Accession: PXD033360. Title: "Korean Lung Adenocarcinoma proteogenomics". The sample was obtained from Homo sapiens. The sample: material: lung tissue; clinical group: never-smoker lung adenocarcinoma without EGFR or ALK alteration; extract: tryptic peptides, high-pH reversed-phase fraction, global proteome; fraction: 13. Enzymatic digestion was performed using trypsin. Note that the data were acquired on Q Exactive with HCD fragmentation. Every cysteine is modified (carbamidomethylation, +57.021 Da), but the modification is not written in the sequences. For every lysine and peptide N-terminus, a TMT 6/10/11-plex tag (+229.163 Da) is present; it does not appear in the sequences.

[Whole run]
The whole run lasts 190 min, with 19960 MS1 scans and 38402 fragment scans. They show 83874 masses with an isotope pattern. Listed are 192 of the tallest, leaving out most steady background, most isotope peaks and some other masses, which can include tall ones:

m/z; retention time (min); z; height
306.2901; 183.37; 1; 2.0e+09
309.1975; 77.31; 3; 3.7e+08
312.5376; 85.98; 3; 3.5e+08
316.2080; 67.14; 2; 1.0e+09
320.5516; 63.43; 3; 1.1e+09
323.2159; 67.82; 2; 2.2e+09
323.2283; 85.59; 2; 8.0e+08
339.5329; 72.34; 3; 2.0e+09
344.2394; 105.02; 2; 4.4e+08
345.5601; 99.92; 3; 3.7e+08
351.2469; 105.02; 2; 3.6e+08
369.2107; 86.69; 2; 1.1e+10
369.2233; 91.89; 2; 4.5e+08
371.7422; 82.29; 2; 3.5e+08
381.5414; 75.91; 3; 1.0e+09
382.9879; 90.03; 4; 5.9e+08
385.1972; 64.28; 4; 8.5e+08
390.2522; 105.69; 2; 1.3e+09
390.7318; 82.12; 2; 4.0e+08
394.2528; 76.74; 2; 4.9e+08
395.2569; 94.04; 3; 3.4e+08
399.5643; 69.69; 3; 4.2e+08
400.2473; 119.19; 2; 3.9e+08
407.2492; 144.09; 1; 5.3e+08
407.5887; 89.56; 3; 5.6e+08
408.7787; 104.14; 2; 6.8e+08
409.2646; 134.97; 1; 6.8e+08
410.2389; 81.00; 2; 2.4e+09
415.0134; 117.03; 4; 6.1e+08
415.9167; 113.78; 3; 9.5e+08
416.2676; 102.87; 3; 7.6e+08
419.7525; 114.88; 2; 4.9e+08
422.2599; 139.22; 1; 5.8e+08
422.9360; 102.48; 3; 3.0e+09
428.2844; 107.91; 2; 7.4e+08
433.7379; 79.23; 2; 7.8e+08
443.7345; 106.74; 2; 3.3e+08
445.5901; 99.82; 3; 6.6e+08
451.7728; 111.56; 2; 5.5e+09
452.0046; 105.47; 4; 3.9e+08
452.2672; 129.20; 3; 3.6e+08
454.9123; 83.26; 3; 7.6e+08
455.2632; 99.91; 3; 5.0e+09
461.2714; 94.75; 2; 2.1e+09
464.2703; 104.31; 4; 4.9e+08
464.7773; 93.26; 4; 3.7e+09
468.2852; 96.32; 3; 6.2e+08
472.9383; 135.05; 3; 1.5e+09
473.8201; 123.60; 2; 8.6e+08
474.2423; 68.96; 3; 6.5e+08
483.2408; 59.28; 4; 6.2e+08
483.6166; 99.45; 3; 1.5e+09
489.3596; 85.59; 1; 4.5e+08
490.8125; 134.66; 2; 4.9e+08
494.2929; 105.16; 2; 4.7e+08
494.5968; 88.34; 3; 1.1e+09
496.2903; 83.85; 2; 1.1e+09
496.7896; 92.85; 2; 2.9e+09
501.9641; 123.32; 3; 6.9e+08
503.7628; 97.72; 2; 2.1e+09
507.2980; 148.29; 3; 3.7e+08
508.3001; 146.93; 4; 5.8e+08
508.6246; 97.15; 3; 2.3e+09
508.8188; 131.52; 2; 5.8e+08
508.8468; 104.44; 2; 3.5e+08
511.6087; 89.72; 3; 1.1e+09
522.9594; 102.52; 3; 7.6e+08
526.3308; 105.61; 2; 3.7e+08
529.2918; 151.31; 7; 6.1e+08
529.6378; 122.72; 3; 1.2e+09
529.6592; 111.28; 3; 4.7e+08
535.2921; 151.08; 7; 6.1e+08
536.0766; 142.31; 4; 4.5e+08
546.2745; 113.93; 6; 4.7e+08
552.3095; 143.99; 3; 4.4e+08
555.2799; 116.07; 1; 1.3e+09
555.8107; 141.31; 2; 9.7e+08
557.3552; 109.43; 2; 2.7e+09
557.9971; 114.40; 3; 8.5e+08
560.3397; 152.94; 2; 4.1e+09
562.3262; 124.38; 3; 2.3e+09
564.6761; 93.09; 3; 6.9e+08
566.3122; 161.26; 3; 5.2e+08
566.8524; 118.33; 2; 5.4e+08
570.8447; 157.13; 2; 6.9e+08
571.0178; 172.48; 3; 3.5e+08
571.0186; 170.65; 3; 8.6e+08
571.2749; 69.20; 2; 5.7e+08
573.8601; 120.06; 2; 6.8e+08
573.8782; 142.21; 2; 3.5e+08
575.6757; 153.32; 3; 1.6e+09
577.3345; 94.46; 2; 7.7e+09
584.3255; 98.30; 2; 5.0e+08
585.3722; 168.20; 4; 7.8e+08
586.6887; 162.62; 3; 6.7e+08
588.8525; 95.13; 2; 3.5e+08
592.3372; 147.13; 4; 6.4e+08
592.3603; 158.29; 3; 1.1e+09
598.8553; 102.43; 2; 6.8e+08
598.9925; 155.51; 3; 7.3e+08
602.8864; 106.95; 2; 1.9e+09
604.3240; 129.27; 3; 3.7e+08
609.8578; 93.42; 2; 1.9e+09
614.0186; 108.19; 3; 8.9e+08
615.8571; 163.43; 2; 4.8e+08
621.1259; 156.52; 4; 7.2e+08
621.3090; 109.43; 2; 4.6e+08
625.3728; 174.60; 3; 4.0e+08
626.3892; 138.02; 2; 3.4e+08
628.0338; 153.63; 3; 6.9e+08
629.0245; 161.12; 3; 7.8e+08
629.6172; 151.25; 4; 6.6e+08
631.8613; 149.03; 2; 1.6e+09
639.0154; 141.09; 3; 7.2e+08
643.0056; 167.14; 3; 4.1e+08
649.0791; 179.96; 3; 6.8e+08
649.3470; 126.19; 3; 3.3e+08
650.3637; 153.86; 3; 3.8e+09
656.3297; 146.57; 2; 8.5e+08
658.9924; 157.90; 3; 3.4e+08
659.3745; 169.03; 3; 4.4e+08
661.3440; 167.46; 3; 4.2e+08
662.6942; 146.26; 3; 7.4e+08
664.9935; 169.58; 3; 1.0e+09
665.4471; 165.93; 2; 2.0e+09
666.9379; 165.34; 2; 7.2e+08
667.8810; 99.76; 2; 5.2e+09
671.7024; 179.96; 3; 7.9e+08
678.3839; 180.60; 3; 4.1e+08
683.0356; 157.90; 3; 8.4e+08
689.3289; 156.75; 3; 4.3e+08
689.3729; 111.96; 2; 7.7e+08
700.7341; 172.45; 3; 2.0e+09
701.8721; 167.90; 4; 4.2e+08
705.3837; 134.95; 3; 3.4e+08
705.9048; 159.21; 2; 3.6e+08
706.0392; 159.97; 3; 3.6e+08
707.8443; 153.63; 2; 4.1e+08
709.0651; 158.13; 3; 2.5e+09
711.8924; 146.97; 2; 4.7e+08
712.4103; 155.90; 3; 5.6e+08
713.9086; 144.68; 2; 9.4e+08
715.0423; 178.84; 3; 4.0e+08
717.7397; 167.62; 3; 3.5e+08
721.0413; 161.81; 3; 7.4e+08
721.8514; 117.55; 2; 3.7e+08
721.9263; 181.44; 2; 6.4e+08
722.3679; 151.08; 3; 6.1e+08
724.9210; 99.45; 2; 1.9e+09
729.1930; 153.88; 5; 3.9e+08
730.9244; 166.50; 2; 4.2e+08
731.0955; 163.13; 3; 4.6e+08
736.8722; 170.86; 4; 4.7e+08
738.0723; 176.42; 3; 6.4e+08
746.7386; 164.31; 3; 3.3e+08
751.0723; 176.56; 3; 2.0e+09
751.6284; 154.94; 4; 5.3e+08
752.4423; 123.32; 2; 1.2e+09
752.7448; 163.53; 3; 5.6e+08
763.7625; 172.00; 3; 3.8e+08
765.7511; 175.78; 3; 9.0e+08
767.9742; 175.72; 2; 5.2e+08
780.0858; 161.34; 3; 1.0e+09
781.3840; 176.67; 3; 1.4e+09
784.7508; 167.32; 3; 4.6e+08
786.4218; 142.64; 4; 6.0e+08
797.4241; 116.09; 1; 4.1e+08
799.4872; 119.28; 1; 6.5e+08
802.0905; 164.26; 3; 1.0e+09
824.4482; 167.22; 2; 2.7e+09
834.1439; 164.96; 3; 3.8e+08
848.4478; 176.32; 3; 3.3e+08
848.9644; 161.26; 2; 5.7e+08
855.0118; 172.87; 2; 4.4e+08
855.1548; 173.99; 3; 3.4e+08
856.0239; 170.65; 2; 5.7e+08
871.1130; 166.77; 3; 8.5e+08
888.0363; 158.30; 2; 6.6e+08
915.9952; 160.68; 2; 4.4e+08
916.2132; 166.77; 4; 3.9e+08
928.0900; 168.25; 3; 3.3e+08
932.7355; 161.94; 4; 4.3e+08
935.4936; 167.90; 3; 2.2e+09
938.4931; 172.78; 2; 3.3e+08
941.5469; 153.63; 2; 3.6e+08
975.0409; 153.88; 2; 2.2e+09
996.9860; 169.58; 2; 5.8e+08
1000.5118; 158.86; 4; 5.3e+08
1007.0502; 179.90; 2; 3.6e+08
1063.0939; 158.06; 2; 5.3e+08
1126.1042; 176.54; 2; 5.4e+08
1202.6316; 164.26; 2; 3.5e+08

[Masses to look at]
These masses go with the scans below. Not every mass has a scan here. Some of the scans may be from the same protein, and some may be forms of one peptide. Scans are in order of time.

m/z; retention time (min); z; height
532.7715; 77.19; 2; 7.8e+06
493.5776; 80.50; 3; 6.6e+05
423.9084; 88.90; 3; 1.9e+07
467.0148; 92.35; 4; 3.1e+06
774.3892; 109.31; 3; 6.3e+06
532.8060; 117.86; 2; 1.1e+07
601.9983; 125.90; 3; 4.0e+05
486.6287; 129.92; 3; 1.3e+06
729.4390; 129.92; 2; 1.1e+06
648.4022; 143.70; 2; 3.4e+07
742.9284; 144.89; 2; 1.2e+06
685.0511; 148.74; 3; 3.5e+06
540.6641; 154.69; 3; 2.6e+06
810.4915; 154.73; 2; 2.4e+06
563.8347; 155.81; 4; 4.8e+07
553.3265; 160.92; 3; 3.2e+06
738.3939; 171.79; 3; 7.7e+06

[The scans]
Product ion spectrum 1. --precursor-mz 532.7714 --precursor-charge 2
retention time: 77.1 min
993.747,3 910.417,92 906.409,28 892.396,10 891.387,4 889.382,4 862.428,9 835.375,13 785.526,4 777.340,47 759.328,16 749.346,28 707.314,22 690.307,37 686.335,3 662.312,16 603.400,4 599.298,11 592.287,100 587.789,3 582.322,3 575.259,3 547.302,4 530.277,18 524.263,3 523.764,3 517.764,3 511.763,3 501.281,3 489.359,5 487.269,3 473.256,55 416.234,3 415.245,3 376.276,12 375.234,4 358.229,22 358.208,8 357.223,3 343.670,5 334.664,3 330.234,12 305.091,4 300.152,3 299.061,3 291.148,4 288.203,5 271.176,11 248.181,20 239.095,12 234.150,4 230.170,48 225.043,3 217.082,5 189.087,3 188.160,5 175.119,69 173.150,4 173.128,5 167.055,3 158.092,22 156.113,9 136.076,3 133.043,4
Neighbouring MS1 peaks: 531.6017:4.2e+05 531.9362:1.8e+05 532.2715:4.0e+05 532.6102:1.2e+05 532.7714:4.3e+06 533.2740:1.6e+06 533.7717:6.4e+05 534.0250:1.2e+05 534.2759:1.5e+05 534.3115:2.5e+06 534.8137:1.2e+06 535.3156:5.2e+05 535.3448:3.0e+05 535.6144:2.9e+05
Putative IDs:
  QDGCSLR (0.99)
Assignments:
m/z 175.119: y1
m/z 288.203: y2
m/z 375.234: y3
m/z 592.287: y5
m/z 707.314: y6
m/z 358.229: b1
m/z 473.256: b2
m/z 530.277: b3
m/z 690.307: b4
m/z 777.340: b5
m/z 158.092: y1-17
m/z 271.176: y2-17
m/z 357.223: y3-18
m/z 358.208: y3-17
m/z 575.259: y5-17
m/z 759.328: b5-18
m/z 330.234: a1
m/z 662.312: a4
m/z 749.346: a5
m/z 523.764: parent-18^2
m/z 524.263: parent-17^2
m/z 305.091: GCS internal
m/z 133.043: imm(C(cam))
m/z 230.170: intact tag

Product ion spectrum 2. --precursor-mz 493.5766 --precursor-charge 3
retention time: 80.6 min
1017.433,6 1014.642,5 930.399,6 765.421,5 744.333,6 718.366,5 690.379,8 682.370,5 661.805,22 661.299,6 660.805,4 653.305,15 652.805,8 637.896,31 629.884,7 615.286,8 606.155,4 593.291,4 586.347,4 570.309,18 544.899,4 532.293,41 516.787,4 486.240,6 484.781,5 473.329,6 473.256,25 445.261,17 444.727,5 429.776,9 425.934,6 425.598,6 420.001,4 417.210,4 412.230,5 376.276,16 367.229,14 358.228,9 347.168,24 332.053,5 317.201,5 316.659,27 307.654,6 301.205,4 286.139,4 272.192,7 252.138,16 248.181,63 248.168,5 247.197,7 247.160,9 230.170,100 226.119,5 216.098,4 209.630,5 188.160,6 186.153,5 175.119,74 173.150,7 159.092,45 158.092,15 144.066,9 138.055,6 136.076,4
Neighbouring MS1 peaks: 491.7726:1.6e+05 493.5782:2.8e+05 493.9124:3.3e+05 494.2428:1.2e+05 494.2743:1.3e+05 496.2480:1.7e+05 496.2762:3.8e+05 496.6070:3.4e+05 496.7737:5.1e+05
Putative IDs:
  SQSWEERGDR (0.95)
Assignments:
m/z 175.119: y1
m/z 347.168: y3
m/z 252.138: y4^2
m/z 316.659: y5^2
m/z 317.201: b1
m/z 445.261: b2
m/z 532.293: b3
m/z 718.366: b4
m/z 652.805: b9^2
m/z 158.092: y1-17
m/z 486.240: y4-17
m/z 615.286: y5-17
m/z 307.654: y5-18^2
m/z 744.333: y6-17
m/z 930.399: y7-17
m/z 1017.433: y8-17
m/z 690.379: a4
m/z 159.092: imm(W)
m/z 230.170: intact tag

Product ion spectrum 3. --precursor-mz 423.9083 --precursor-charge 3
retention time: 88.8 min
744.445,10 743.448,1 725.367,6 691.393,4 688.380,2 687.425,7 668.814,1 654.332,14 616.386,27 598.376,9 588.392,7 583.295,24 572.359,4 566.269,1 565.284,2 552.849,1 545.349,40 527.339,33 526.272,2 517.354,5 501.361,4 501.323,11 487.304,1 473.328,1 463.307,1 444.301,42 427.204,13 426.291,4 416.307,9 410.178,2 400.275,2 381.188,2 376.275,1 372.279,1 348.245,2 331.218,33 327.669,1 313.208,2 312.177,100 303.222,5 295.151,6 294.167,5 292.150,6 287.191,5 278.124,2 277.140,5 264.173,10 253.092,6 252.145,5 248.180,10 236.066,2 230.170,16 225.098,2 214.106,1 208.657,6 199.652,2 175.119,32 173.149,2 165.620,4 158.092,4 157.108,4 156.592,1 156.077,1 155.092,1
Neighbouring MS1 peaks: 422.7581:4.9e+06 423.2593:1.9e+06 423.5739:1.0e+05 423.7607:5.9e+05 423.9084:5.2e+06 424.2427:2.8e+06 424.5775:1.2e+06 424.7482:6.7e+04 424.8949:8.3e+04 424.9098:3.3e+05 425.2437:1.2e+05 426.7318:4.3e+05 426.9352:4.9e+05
Putative IDs: unidentified

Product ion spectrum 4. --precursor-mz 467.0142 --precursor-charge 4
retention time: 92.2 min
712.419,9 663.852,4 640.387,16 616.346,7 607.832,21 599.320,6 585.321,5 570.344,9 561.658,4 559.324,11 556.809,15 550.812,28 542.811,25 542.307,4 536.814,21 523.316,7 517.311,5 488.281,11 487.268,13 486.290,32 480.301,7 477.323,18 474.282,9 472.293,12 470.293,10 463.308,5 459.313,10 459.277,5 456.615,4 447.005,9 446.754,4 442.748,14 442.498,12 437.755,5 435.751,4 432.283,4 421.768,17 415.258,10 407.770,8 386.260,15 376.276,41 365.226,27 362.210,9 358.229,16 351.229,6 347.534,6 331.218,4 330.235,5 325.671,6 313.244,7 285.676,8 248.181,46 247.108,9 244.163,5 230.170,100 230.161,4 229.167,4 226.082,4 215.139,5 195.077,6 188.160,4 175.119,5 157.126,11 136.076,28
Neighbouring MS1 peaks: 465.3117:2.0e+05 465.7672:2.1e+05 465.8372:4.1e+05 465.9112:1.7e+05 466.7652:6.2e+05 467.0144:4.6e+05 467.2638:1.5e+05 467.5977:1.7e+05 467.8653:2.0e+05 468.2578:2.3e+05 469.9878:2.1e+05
Putative IDs:
  TRLELEENQM(+15.99)K (0.90)
Assignments:
m/z 376.276: y1
m/z 523.316: y2
m/z 331.218: b1
m/z 244.163: b2^2
m/z 365.226: b4^2
m/z 421.768: b5^2
m/z 486.290: b6^2
m/z 550.812: b7^2
m/z 607.832: b8^2
m/z 459.313: y2-64
m/z 470.293: b2-17
m/z 712.419: b4-17
m/z 599.320: b8-17^2
m/z 230.170: intact tag

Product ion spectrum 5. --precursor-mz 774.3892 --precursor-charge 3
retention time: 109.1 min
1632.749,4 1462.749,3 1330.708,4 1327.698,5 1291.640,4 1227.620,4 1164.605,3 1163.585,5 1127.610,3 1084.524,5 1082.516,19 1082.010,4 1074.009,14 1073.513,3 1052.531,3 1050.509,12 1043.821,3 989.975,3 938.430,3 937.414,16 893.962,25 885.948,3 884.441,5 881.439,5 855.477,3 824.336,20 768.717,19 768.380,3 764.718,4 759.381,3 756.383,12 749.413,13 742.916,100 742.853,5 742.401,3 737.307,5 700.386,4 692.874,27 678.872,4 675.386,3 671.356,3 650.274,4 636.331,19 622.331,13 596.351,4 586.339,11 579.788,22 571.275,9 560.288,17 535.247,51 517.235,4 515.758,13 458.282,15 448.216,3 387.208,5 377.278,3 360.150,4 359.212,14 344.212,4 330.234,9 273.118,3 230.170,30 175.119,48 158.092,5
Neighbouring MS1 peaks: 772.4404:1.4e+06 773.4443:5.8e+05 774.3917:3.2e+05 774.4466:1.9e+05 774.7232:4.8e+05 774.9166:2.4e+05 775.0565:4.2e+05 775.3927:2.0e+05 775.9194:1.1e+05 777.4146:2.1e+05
Putative IDs:
  NSEGRQEQLLLSSDSASDR (0.99)
Assignments:
m/z 175.119: y1
m/z 448.216: y4
m/z 535.247: y5
m/z 650.274: y6
m/z 737.307: y7
m/z 824.336: y8
m/z 937.414: y9
m/z 1050.509: y10
m/z 1163.585: y11
m/z 1291.640: y12
m/z 881.439: y16^2
m/z 344.212: b1
m/z 560.288: b3
m/z 387.208: b5^2
m/z 515.758: b7^2
m/z 579.788: b8^2
m/z 636.331: b9^2
m/z 692.874: b10^2
m/z 749.413: b11^2
m/z 893.962: b14^2
m/z 158.092: y1-17
m/z 273.118: y2-17
m/z 360.150: y3-17
m/z 517.235: y5-18
m/z 756.383: b5-17
m/z 884.441: b6-17
m/z 571.275: b8-17^2
m/z 768.380: parent-18^3
m/z 768.717: parent-17^3
m/z 230.170: intact tag

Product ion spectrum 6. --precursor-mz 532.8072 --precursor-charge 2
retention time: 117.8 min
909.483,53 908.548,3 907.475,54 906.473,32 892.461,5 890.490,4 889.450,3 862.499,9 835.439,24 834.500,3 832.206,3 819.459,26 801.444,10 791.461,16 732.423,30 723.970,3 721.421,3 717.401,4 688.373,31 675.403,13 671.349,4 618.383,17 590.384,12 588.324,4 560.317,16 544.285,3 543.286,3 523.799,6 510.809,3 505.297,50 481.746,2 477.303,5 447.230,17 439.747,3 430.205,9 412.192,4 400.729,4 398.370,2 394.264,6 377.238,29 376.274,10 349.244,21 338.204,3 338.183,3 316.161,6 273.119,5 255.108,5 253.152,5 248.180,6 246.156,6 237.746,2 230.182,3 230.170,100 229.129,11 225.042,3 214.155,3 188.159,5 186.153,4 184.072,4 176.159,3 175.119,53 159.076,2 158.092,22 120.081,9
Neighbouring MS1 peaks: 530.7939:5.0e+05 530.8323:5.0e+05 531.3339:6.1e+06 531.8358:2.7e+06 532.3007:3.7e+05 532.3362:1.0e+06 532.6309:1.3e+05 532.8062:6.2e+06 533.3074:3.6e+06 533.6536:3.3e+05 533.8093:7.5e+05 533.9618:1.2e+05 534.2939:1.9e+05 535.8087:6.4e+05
Putative IDs:
  FQLGGSAR (0.99)
Assignments:
m/z 175.119: y1
m/z 246.156: y2
m/z 447.230: y5
m/z 560.317: y6
m/z 688.373: y7
m/z 377.238: b1
m/z 505.297: b2
m/z 618.383: b3
m/z 675.403: b4
m/z 732.423: b5
m/z 819.459: b6
m/z 890.490: b7
m/z 158.092: y1-17
m/z 229.129: y2-17
m/z 316.161: y3-17
m/z 430.205: y5-17
m/z 543.286: y6-17
m/z 671.349: y7-17
m/z 801.444: b6-18
m/z 349.244: a1
m/z 477.303: a2
m/z 590.384: a3
m/z 791.461: a6
m/z 862.499: a7
m/z 523.799: parent-18^2
m/z 159.076: SA internal
m/z 273.119: GGSA internal
m/z 120.081: imm(F)
m/z 230.170: intact tag

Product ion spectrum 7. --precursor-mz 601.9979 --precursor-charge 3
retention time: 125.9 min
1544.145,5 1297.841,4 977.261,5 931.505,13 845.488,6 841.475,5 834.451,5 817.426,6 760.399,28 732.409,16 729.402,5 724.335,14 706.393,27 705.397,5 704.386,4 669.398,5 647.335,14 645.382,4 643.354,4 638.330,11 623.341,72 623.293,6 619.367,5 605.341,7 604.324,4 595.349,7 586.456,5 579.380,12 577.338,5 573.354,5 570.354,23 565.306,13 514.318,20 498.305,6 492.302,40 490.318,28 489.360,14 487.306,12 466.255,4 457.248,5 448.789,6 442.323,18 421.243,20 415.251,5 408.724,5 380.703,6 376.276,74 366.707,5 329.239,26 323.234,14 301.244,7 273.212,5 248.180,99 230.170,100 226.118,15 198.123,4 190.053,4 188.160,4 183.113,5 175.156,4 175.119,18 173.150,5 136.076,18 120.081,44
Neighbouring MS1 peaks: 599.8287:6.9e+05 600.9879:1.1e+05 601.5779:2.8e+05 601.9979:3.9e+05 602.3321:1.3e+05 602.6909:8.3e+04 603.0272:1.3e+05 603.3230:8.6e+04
Putative IDs:
  VYMHLPQTDNK (0.99)
Assignments:
m/z 376.276: y1
m/z 490.318: y2
m/z 605.341: y3
m/z 706.393: y4
m/z 834.451: y5
m/z 931.505: y6
m/z 466.255: y6^2
m/z 329.239: b1
m/z 492.302: b2
m/z 623.341: b3
m/z 760.399: b4
m/z 380.703: b4^2
m/z 817.426: y5-17
m/z 408.724: y5-18^2
m/z 457.248: y6-18^2
m/z 301.244: a1
m/z 595.349: a3
m/z 732.409: a4
m/z 136.076: imm(Y)
m/z 230.170: intact tag

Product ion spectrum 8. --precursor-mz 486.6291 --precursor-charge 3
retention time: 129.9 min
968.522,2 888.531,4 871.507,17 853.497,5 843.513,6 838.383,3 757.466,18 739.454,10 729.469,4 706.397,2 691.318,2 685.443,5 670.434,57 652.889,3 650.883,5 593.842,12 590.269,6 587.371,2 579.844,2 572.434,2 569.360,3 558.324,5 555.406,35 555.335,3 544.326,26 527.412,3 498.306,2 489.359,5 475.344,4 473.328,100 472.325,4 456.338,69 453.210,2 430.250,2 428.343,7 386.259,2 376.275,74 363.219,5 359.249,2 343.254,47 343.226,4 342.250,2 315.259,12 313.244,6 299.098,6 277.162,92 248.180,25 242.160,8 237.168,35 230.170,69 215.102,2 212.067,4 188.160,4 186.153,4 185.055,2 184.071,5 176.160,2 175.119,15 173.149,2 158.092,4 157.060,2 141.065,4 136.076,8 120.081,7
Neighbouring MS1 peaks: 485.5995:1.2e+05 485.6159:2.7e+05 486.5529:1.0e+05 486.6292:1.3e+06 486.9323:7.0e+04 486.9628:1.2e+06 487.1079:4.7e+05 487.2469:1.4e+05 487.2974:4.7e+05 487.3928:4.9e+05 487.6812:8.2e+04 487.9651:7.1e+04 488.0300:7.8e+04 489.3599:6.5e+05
Putative IDs:
  LLVDSNNPK (0.99)
Assignments:
m/z 376.275: y1
m/z 473.328: y2
m/z 237.168: y2^2
m/z 587.371: y3
m/z 343.254: b1
m/z 456.338: b2
m/z 555.406: b3
m/z 670.434: b4
m/z 757.466: b5
m/z 871.507: b6
m/z 359.249: y1-17
m/z 569.360: y3-18
m/z 739.454: b5-18
m/z 853.497: b6-18
m/z 968.522: b7-17
m/z 315.259: a1
m/z 428.343: a2
m/z 527.412: a3
m/z 729.469: a5
m/z 843.513: a6
m/z 215.102: VD internal
m/z 230.170: intact tag

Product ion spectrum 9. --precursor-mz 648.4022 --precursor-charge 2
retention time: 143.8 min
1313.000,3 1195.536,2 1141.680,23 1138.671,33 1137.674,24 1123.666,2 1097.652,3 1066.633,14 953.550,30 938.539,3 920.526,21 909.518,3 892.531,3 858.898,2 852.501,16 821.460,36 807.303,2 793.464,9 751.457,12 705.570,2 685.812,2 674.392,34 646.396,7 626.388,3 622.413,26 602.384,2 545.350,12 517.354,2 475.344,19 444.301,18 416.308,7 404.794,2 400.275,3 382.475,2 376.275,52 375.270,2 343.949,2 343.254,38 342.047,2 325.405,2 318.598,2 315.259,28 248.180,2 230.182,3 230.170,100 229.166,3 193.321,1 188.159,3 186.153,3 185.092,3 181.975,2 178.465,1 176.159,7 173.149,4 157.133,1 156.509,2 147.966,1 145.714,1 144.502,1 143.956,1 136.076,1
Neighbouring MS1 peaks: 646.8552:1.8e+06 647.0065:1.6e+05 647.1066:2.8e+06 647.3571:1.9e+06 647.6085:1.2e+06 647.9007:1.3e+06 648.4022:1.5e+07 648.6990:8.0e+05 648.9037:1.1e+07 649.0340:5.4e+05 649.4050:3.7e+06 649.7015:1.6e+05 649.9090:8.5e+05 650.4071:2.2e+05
Putative IDs:
  LTTEFVK (0.99)
Assignments:
m/z 376.275: y1
m/z 475.344: y2
m/z 622.413: y3
m/z 751.457: y4
m/z 852.501: y5
m/z 953.550: y6
m/z 343.254: b1
m/z 444.301: b2
m/z 545.350: b3
m/z 674.392: b4
m/z 821.460: b5
m/z 920.526: b6
m/z 315.259: a1
m/z 416.308: a2
m/z 517.354: a3
m/z 646.396: a4
m/z 793.464: a5
m/z 892.531: a6
m/z 230.170: intact tag

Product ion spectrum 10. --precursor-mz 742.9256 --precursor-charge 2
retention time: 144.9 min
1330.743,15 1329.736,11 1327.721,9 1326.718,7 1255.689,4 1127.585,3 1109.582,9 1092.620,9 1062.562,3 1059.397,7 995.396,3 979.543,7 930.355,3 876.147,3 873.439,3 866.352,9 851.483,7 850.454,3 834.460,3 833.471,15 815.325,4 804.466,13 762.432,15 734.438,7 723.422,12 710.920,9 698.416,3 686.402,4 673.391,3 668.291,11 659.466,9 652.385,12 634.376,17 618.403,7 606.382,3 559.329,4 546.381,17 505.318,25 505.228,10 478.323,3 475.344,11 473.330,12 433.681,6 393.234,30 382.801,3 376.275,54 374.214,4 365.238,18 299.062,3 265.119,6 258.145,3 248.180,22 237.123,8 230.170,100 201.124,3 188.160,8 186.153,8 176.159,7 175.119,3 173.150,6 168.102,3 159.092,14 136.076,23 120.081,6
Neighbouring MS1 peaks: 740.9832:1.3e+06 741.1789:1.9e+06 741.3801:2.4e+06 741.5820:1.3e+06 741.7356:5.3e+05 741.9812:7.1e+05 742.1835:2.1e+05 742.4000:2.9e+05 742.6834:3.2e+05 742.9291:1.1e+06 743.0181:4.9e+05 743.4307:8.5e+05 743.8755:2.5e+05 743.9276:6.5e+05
Putative IDs:
  YLQQAFEK (0.99)
Assignments:
m/z 376.275: y1
m/z 505.318: y2
m/z 652.385: y3
m/z 723.422: y4
m/z 851.483: y5
m/z 979.543: y6
m/z 1092.620: y7
m/z 393.234: b1
m/z 634.376: b3
m/z 762.432: b4
m/z 833.471: b5
m/z 1109.582: b7
m/z 834.460: y5-17
m/z 365.238: a1
m/z 478.323: a2
m/z 606.382: a3
m/z 734.438: a4
m/z 120.081: imm(F)
m/z 136.076: imm(Y)
m/z 230.170: intact tag

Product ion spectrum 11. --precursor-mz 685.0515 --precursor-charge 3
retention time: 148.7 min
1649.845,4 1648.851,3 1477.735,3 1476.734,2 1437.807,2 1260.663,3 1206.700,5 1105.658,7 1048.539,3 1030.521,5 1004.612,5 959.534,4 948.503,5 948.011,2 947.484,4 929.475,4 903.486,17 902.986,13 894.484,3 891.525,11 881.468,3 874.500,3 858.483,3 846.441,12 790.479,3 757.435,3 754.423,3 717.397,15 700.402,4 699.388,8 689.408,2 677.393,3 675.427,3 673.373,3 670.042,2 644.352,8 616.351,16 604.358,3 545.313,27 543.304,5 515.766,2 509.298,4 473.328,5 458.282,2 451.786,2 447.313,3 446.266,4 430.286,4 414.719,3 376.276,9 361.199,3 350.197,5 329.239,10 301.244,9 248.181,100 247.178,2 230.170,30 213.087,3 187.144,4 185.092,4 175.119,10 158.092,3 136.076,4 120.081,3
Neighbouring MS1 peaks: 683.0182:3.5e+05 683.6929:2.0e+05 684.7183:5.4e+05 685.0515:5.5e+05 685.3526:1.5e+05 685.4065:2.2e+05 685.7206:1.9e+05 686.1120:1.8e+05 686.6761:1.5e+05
Putative IDs:
  LSDMSERLTTLEAK as its M+1 isotope (0.99)
Assignments:
m/z 376.276: y1
m/z 447.313: y2
m/z 790.479: y5
m/z 891.525: y6
m/z 446.266: y6^2
m/z 1004.612: y7
m/z 754.423: y11^2
m/z 430.286: b2
m/z 545.313: b3
m/z 1048.539: b7
m/z 874.500: y6-17
m/z 846.441: y13-18^2
m/z 1030.521: b7-18
m/z 515.766: b7-18^2
m/z 230.170: intact tag

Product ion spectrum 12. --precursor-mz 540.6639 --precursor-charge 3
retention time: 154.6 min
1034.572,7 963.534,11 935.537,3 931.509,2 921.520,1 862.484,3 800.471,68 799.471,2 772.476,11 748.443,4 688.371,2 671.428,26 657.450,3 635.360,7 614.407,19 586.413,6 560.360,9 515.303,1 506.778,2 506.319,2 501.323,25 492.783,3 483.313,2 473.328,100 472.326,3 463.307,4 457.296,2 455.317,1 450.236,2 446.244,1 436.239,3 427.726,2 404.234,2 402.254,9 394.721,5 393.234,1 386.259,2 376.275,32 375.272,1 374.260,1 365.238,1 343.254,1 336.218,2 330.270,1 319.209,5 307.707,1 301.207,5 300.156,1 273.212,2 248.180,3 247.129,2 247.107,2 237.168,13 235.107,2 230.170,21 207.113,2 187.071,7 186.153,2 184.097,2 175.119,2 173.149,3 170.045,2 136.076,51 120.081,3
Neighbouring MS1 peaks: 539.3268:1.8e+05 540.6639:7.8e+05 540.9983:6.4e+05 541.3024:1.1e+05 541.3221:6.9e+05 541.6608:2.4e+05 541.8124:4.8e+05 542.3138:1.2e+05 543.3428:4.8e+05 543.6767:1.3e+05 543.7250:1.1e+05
Putative IDs:
  ATVLGEYALPK (0.99)
Assignments:
m/z 376.275: y1
m/z 473.328: y2
m/z 237.168: y2^2
m/z 586.413: y3
m/z 657.450: y4
m/z 301.207: b1
m/z 402.254: b2
m/z 501.323: b3
m/z 614.407: b4
m/z 671.428: b5
m/z 800.471: b6
m/z 963.534: b7
m/z 1034.572: b8
m/z 455.317: y2-18
m/z 483.313: b3-18
m/z 273.212: a1
m/z 374.260: a2
m/z 772.476: a6
m/z 935.537: a7
m/z 187.071: GE internal
m/z 207.113: YA-28 internal
m/z 235.107: YA internal
m/z 300.156: LGE internal
m/z 136.076: imm(Y)
m/z 230.170: intact tag

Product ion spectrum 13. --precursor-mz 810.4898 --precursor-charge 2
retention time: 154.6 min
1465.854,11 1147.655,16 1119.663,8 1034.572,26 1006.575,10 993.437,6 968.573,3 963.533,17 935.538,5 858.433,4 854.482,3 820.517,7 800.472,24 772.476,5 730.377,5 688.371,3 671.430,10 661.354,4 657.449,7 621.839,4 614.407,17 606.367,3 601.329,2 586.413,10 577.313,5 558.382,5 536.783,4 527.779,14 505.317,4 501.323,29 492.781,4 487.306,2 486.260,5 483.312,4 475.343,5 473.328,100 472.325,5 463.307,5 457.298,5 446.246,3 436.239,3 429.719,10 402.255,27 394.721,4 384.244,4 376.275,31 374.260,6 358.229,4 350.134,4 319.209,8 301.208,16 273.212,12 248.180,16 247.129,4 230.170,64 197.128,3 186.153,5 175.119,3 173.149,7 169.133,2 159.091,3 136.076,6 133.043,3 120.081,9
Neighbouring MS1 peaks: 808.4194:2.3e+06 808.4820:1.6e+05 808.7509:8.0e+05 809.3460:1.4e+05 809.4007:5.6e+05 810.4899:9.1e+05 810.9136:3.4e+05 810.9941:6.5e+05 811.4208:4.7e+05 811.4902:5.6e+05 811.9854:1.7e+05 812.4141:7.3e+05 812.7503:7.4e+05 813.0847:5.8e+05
Same neutral mass as scan 12, in a different charge state and at about the same time. The peaks in common include that scan's b5, b6, b7, b8, y1, y2, y3 and y4.
Putative IDs:
  ATVLGEYALPK (0.99)
Assignments:
m/z 376.275: y1
m/z 473.328: y2
m/z 586.413: y3
m/z 657.449: y4
m/z 820.517: y5
m/z 1006.575: y7
m/z 1119.663: y8
m/z 301.208: b1
m/z 402.255: b2
m/z 501.323: b3
m/z 614.407: b4
m/z 671.430: b5
m/z 800.472: b6
m/z 963.533: b7
m/z 1034.572: b8
m/z 1147.655: b9
m/z 384.244: b2-18
m/z 483.312: b3-18
m/z 273.212: a1
m/z 374.260: a2
m/z 772.476: a6
m/z 935.538: a7
m/z 350.134: GEY internal
m/z 136.076: imm(Y)
m/z 230.170: intact tag

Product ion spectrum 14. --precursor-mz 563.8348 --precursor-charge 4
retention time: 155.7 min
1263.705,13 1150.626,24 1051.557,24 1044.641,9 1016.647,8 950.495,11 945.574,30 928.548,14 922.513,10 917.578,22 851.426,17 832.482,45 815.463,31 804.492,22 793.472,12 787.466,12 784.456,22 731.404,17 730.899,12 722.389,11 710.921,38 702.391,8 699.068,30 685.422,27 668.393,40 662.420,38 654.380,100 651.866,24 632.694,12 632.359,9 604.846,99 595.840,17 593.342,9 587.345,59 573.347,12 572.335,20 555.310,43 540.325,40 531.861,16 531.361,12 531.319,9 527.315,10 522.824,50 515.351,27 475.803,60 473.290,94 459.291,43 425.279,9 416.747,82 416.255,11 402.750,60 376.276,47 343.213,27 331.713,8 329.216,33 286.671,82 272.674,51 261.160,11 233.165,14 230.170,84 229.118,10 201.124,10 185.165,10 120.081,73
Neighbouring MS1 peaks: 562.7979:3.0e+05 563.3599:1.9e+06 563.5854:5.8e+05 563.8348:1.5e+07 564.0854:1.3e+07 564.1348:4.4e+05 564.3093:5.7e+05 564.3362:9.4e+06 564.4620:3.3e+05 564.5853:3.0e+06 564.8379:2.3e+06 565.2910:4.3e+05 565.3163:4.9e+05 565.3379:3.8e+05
Putative IDs:
  RGELFLVEETGLFRK (0.99)
Assignments:
m/z 376.276: y1
m/z 425.279: y5^2
m/z 475.803: y6^2
m/z 540.325: y7^2
m/z 604.846: y8^2
m/z 654.380: y9^2
m/z 710.921: y10^2
m/z 784.456: y11^2
m/z 572.335: b3
m/z 286.671: b3^2
m/z 685.422: b4
m/z 343.213: b4^2
m/z 832.482: b5
m/z 416.747: b5^2
m/z 945.574: b6
m/z 473.290: b6^2
m/z 1044.641: b7
m/z 522.824: b7^2
m/z 587.345: b8^2
m/z 651.866: b9^2
m/z 702.391: b10^2
m/z 730.899: b11^2
m/z 515.351: y2-17
m/z 662.420: y3-17
m/z 331.713: y3-17^2
m/z 531.319: y7-18^2
m/z 595.840: y8-18^2
m/z 555.310: b3-17
m/z 668.393: b4-17
m/z 815.463: b5-17
m/z 928.548: b6-17
m/z 722.389: b11-17^2
m/z 804.492: a5
m/z 917.578: a6
m/z 1016.647: a7
m/z 201.124: VE-28 internal
m/z 229.118: VE internal
m/z 233.165: LF-28 internal
m/z 261.160: LF internal
m/z 120.081: imm(F)
m/z 230.170: intact tag
m/z 731.404: b11^2 isotope

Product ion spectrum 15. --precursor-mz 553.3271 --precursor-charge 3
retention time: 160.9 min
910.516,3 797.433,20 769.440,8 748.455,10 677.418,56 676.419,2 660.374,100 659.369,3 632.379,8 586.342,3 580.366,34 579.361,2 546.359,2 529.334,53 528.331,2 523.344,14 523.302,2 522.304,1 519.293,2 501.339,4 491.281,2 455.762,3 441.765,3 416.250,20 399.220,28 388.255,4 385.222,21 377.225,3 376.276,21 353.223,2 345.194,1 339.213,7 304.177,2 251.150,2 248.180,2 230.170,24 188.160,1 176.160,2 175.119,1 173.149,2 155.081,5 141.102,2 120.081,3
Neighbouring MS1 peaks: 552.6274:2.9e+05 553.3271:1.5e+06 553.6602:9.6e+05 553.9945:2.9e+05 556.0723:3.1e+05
Putative IDs:
  WLMHLAPGFK (0.99)
Assignments:
m/z 376.276: y1
m/z 523.344: y2
m/z 580.366: y3
m/z 677.418: y4
m/z 339.213: y4^2
m/z 748.455: y5
m/z 416.250: b1
m/z 529.334: b2
m/z 660.374: b3
m/z 797.433: b4
m/z 399.220: b4^2
m/z 910.516: b5
m/z 455.762: b5^2
m/z 491.281: b6^2
m/z 388.255: a1
m/z 501.339: a2
m/z 632.379: a3
m/z 769.440: a4
m/z 155.081: PG internal
m/z 251.150: HL internal
m/z 120.081: imm(F)
m/z 230.170: intact tag

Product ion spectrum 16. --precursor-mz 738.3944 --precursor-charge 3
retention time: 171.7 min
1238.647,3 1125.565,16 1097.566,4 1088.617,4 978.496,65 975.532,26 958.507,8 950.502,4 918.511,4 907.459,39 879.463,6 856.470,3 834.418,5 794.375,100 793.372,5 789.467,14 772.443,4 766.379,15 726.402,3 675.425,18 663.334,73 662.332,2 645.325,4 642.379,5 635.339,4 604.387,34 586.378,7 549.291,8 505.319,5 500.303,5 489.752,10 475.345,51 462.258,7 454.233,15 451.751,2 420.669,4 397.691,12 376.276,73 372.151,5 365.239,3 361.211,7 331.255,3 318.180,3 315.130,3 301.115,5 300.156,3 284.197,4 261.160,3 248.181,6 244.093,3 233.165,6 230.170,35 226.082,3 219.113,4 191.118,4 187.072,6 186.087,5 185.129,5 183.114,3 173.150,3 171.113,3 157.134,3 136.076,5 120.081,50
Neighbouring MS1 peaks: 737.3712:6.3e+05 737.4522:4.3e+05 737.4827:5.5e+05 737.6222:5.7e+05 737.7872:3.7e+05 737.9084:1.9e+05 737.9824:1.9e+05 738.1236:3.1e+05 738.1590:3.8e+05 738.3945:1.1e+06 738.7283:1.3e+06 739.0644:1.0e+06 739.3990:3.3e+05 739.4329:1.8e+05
Putative IDs:
  MTSNMLAFLGENAEVK (0.99)
Assignments:
m/z 376.276: y1
m/z 475.345: y2
m/z 604.387: y3
m/z 675.425: y4
m/z 789.467: y5
m/z 918.511: y6
m/z 975.532: y7
m/z 1088.617: y8
m/z 361.211: b1
m/z 462.258: b2
m/z 549.291: b3
m/z 663.334: b4
m/z 794.375: b5
m/z 907.459: b6
m/z 978.496: b7
m/z 1125.565: b8
m/z 1238.647: b9
m/z 586.378: y3-18
m/z 772.443: y5-17
m/z 958.507: y7-17
m/z 645.325: b4-18
m/z 635.339: a4
m/z 766.379: a5
m/z 879.463: a6
m/z 950.502: a7
m/z 1097.566: a8
m/z 157.134: LA-28 internal
m/z 171.113: LG internal
m/z 185.129: LA internal
m/z 186.087: NA internal
m/z 187.072: GE internal
m/z 191.118: AF-28 internal
m/z 219.113: AF internal
m/z 226.082: EN-18 internal
m/z 233.165: FL-28 internal
m/z 244.093: EN internal
m/z 261.160: FL internal
m/z 300.156: LGE internal
m/z 301.115: GEN internal
m/z 315.130: ENA internal
m/z 318.180: FLG internal
m/z 372.151: GENA internal
m/z 120.081: imm(F)
m/z 230.170: intact tag

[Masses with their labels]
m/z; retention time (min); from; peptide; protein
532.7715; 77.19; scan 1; QDGCSLR; ERAP2
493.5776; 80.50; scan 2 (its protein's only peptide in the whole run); SQSWEERGDR; GIGYF2 (rests on one peptide)
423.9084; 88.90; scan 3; unassigned; -
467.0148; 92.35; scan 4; TRLELEENQM(+15.99)K; ABCF2
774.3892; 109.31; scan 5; NSEGRQEQLLLSSDSASDR; ARHGEF16
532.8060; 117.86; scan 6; FQLGGSAR; C11orf68
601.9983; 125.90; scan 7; VYMHLPQTDNK; POLR2A
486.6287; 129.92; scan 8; LLVDSNNPK; POLR2A
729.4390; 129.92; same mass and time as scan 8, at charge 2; LLVDSNNPK; POLR2A
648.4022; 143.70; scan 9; LTTEFVK; MOGS
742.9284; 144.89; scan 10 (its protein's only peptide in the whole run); YLQQAFEK; ZNF281 (rests on one peptide)
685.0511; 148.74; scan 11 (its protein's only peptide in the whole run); LSDMSERLTTLEAK as its M+1 isotope; COL26A1 (rests on one peptide)
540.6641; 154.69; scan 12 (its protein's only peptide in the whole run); ATVLGEYALPK; CYP24A1 (rests on one peptide)
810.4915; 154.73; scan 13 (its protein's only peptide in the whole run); ATVLGEYALPK; CYP24A1 (rests on one peptide)
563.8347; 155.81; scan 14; RGELFLVEETGLFRK; ARHGEF16
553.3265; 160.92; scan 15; WLMHLAPGFK; C11orf68
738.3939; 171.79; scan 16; MTSNMLAFLGENAEVK; ERAP2

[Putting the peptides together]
- Scans 1 and 16: 2 peptides of Endoplasmic reticulum aminopeptidase 2 (ERAP2, Q6P179). These scans cover residues 520-535 and 554-560 of its 960 residues.
- Scans 5 and 14: 2 peptides of Rho guanine nucleotide exchange factor 16 (ARHGEF16, Q5VV41). These scans cover residues 505-519 and 590-608 of its 709 residues.
- Scans 6 and 15: 2 peptides of UPF0696 protein C11orf68 (C11orf68, Q9H3H3). These scans cover residues 170-179 and 271-278 of its 292 residues.
- Scans 7 and 8: 2 peptides of DNA-directed RNA polymerase II subunit RPB1 (POLR2A, P24928). These scans cover residues 117-125 and 1307-1317 of its 1970 residues.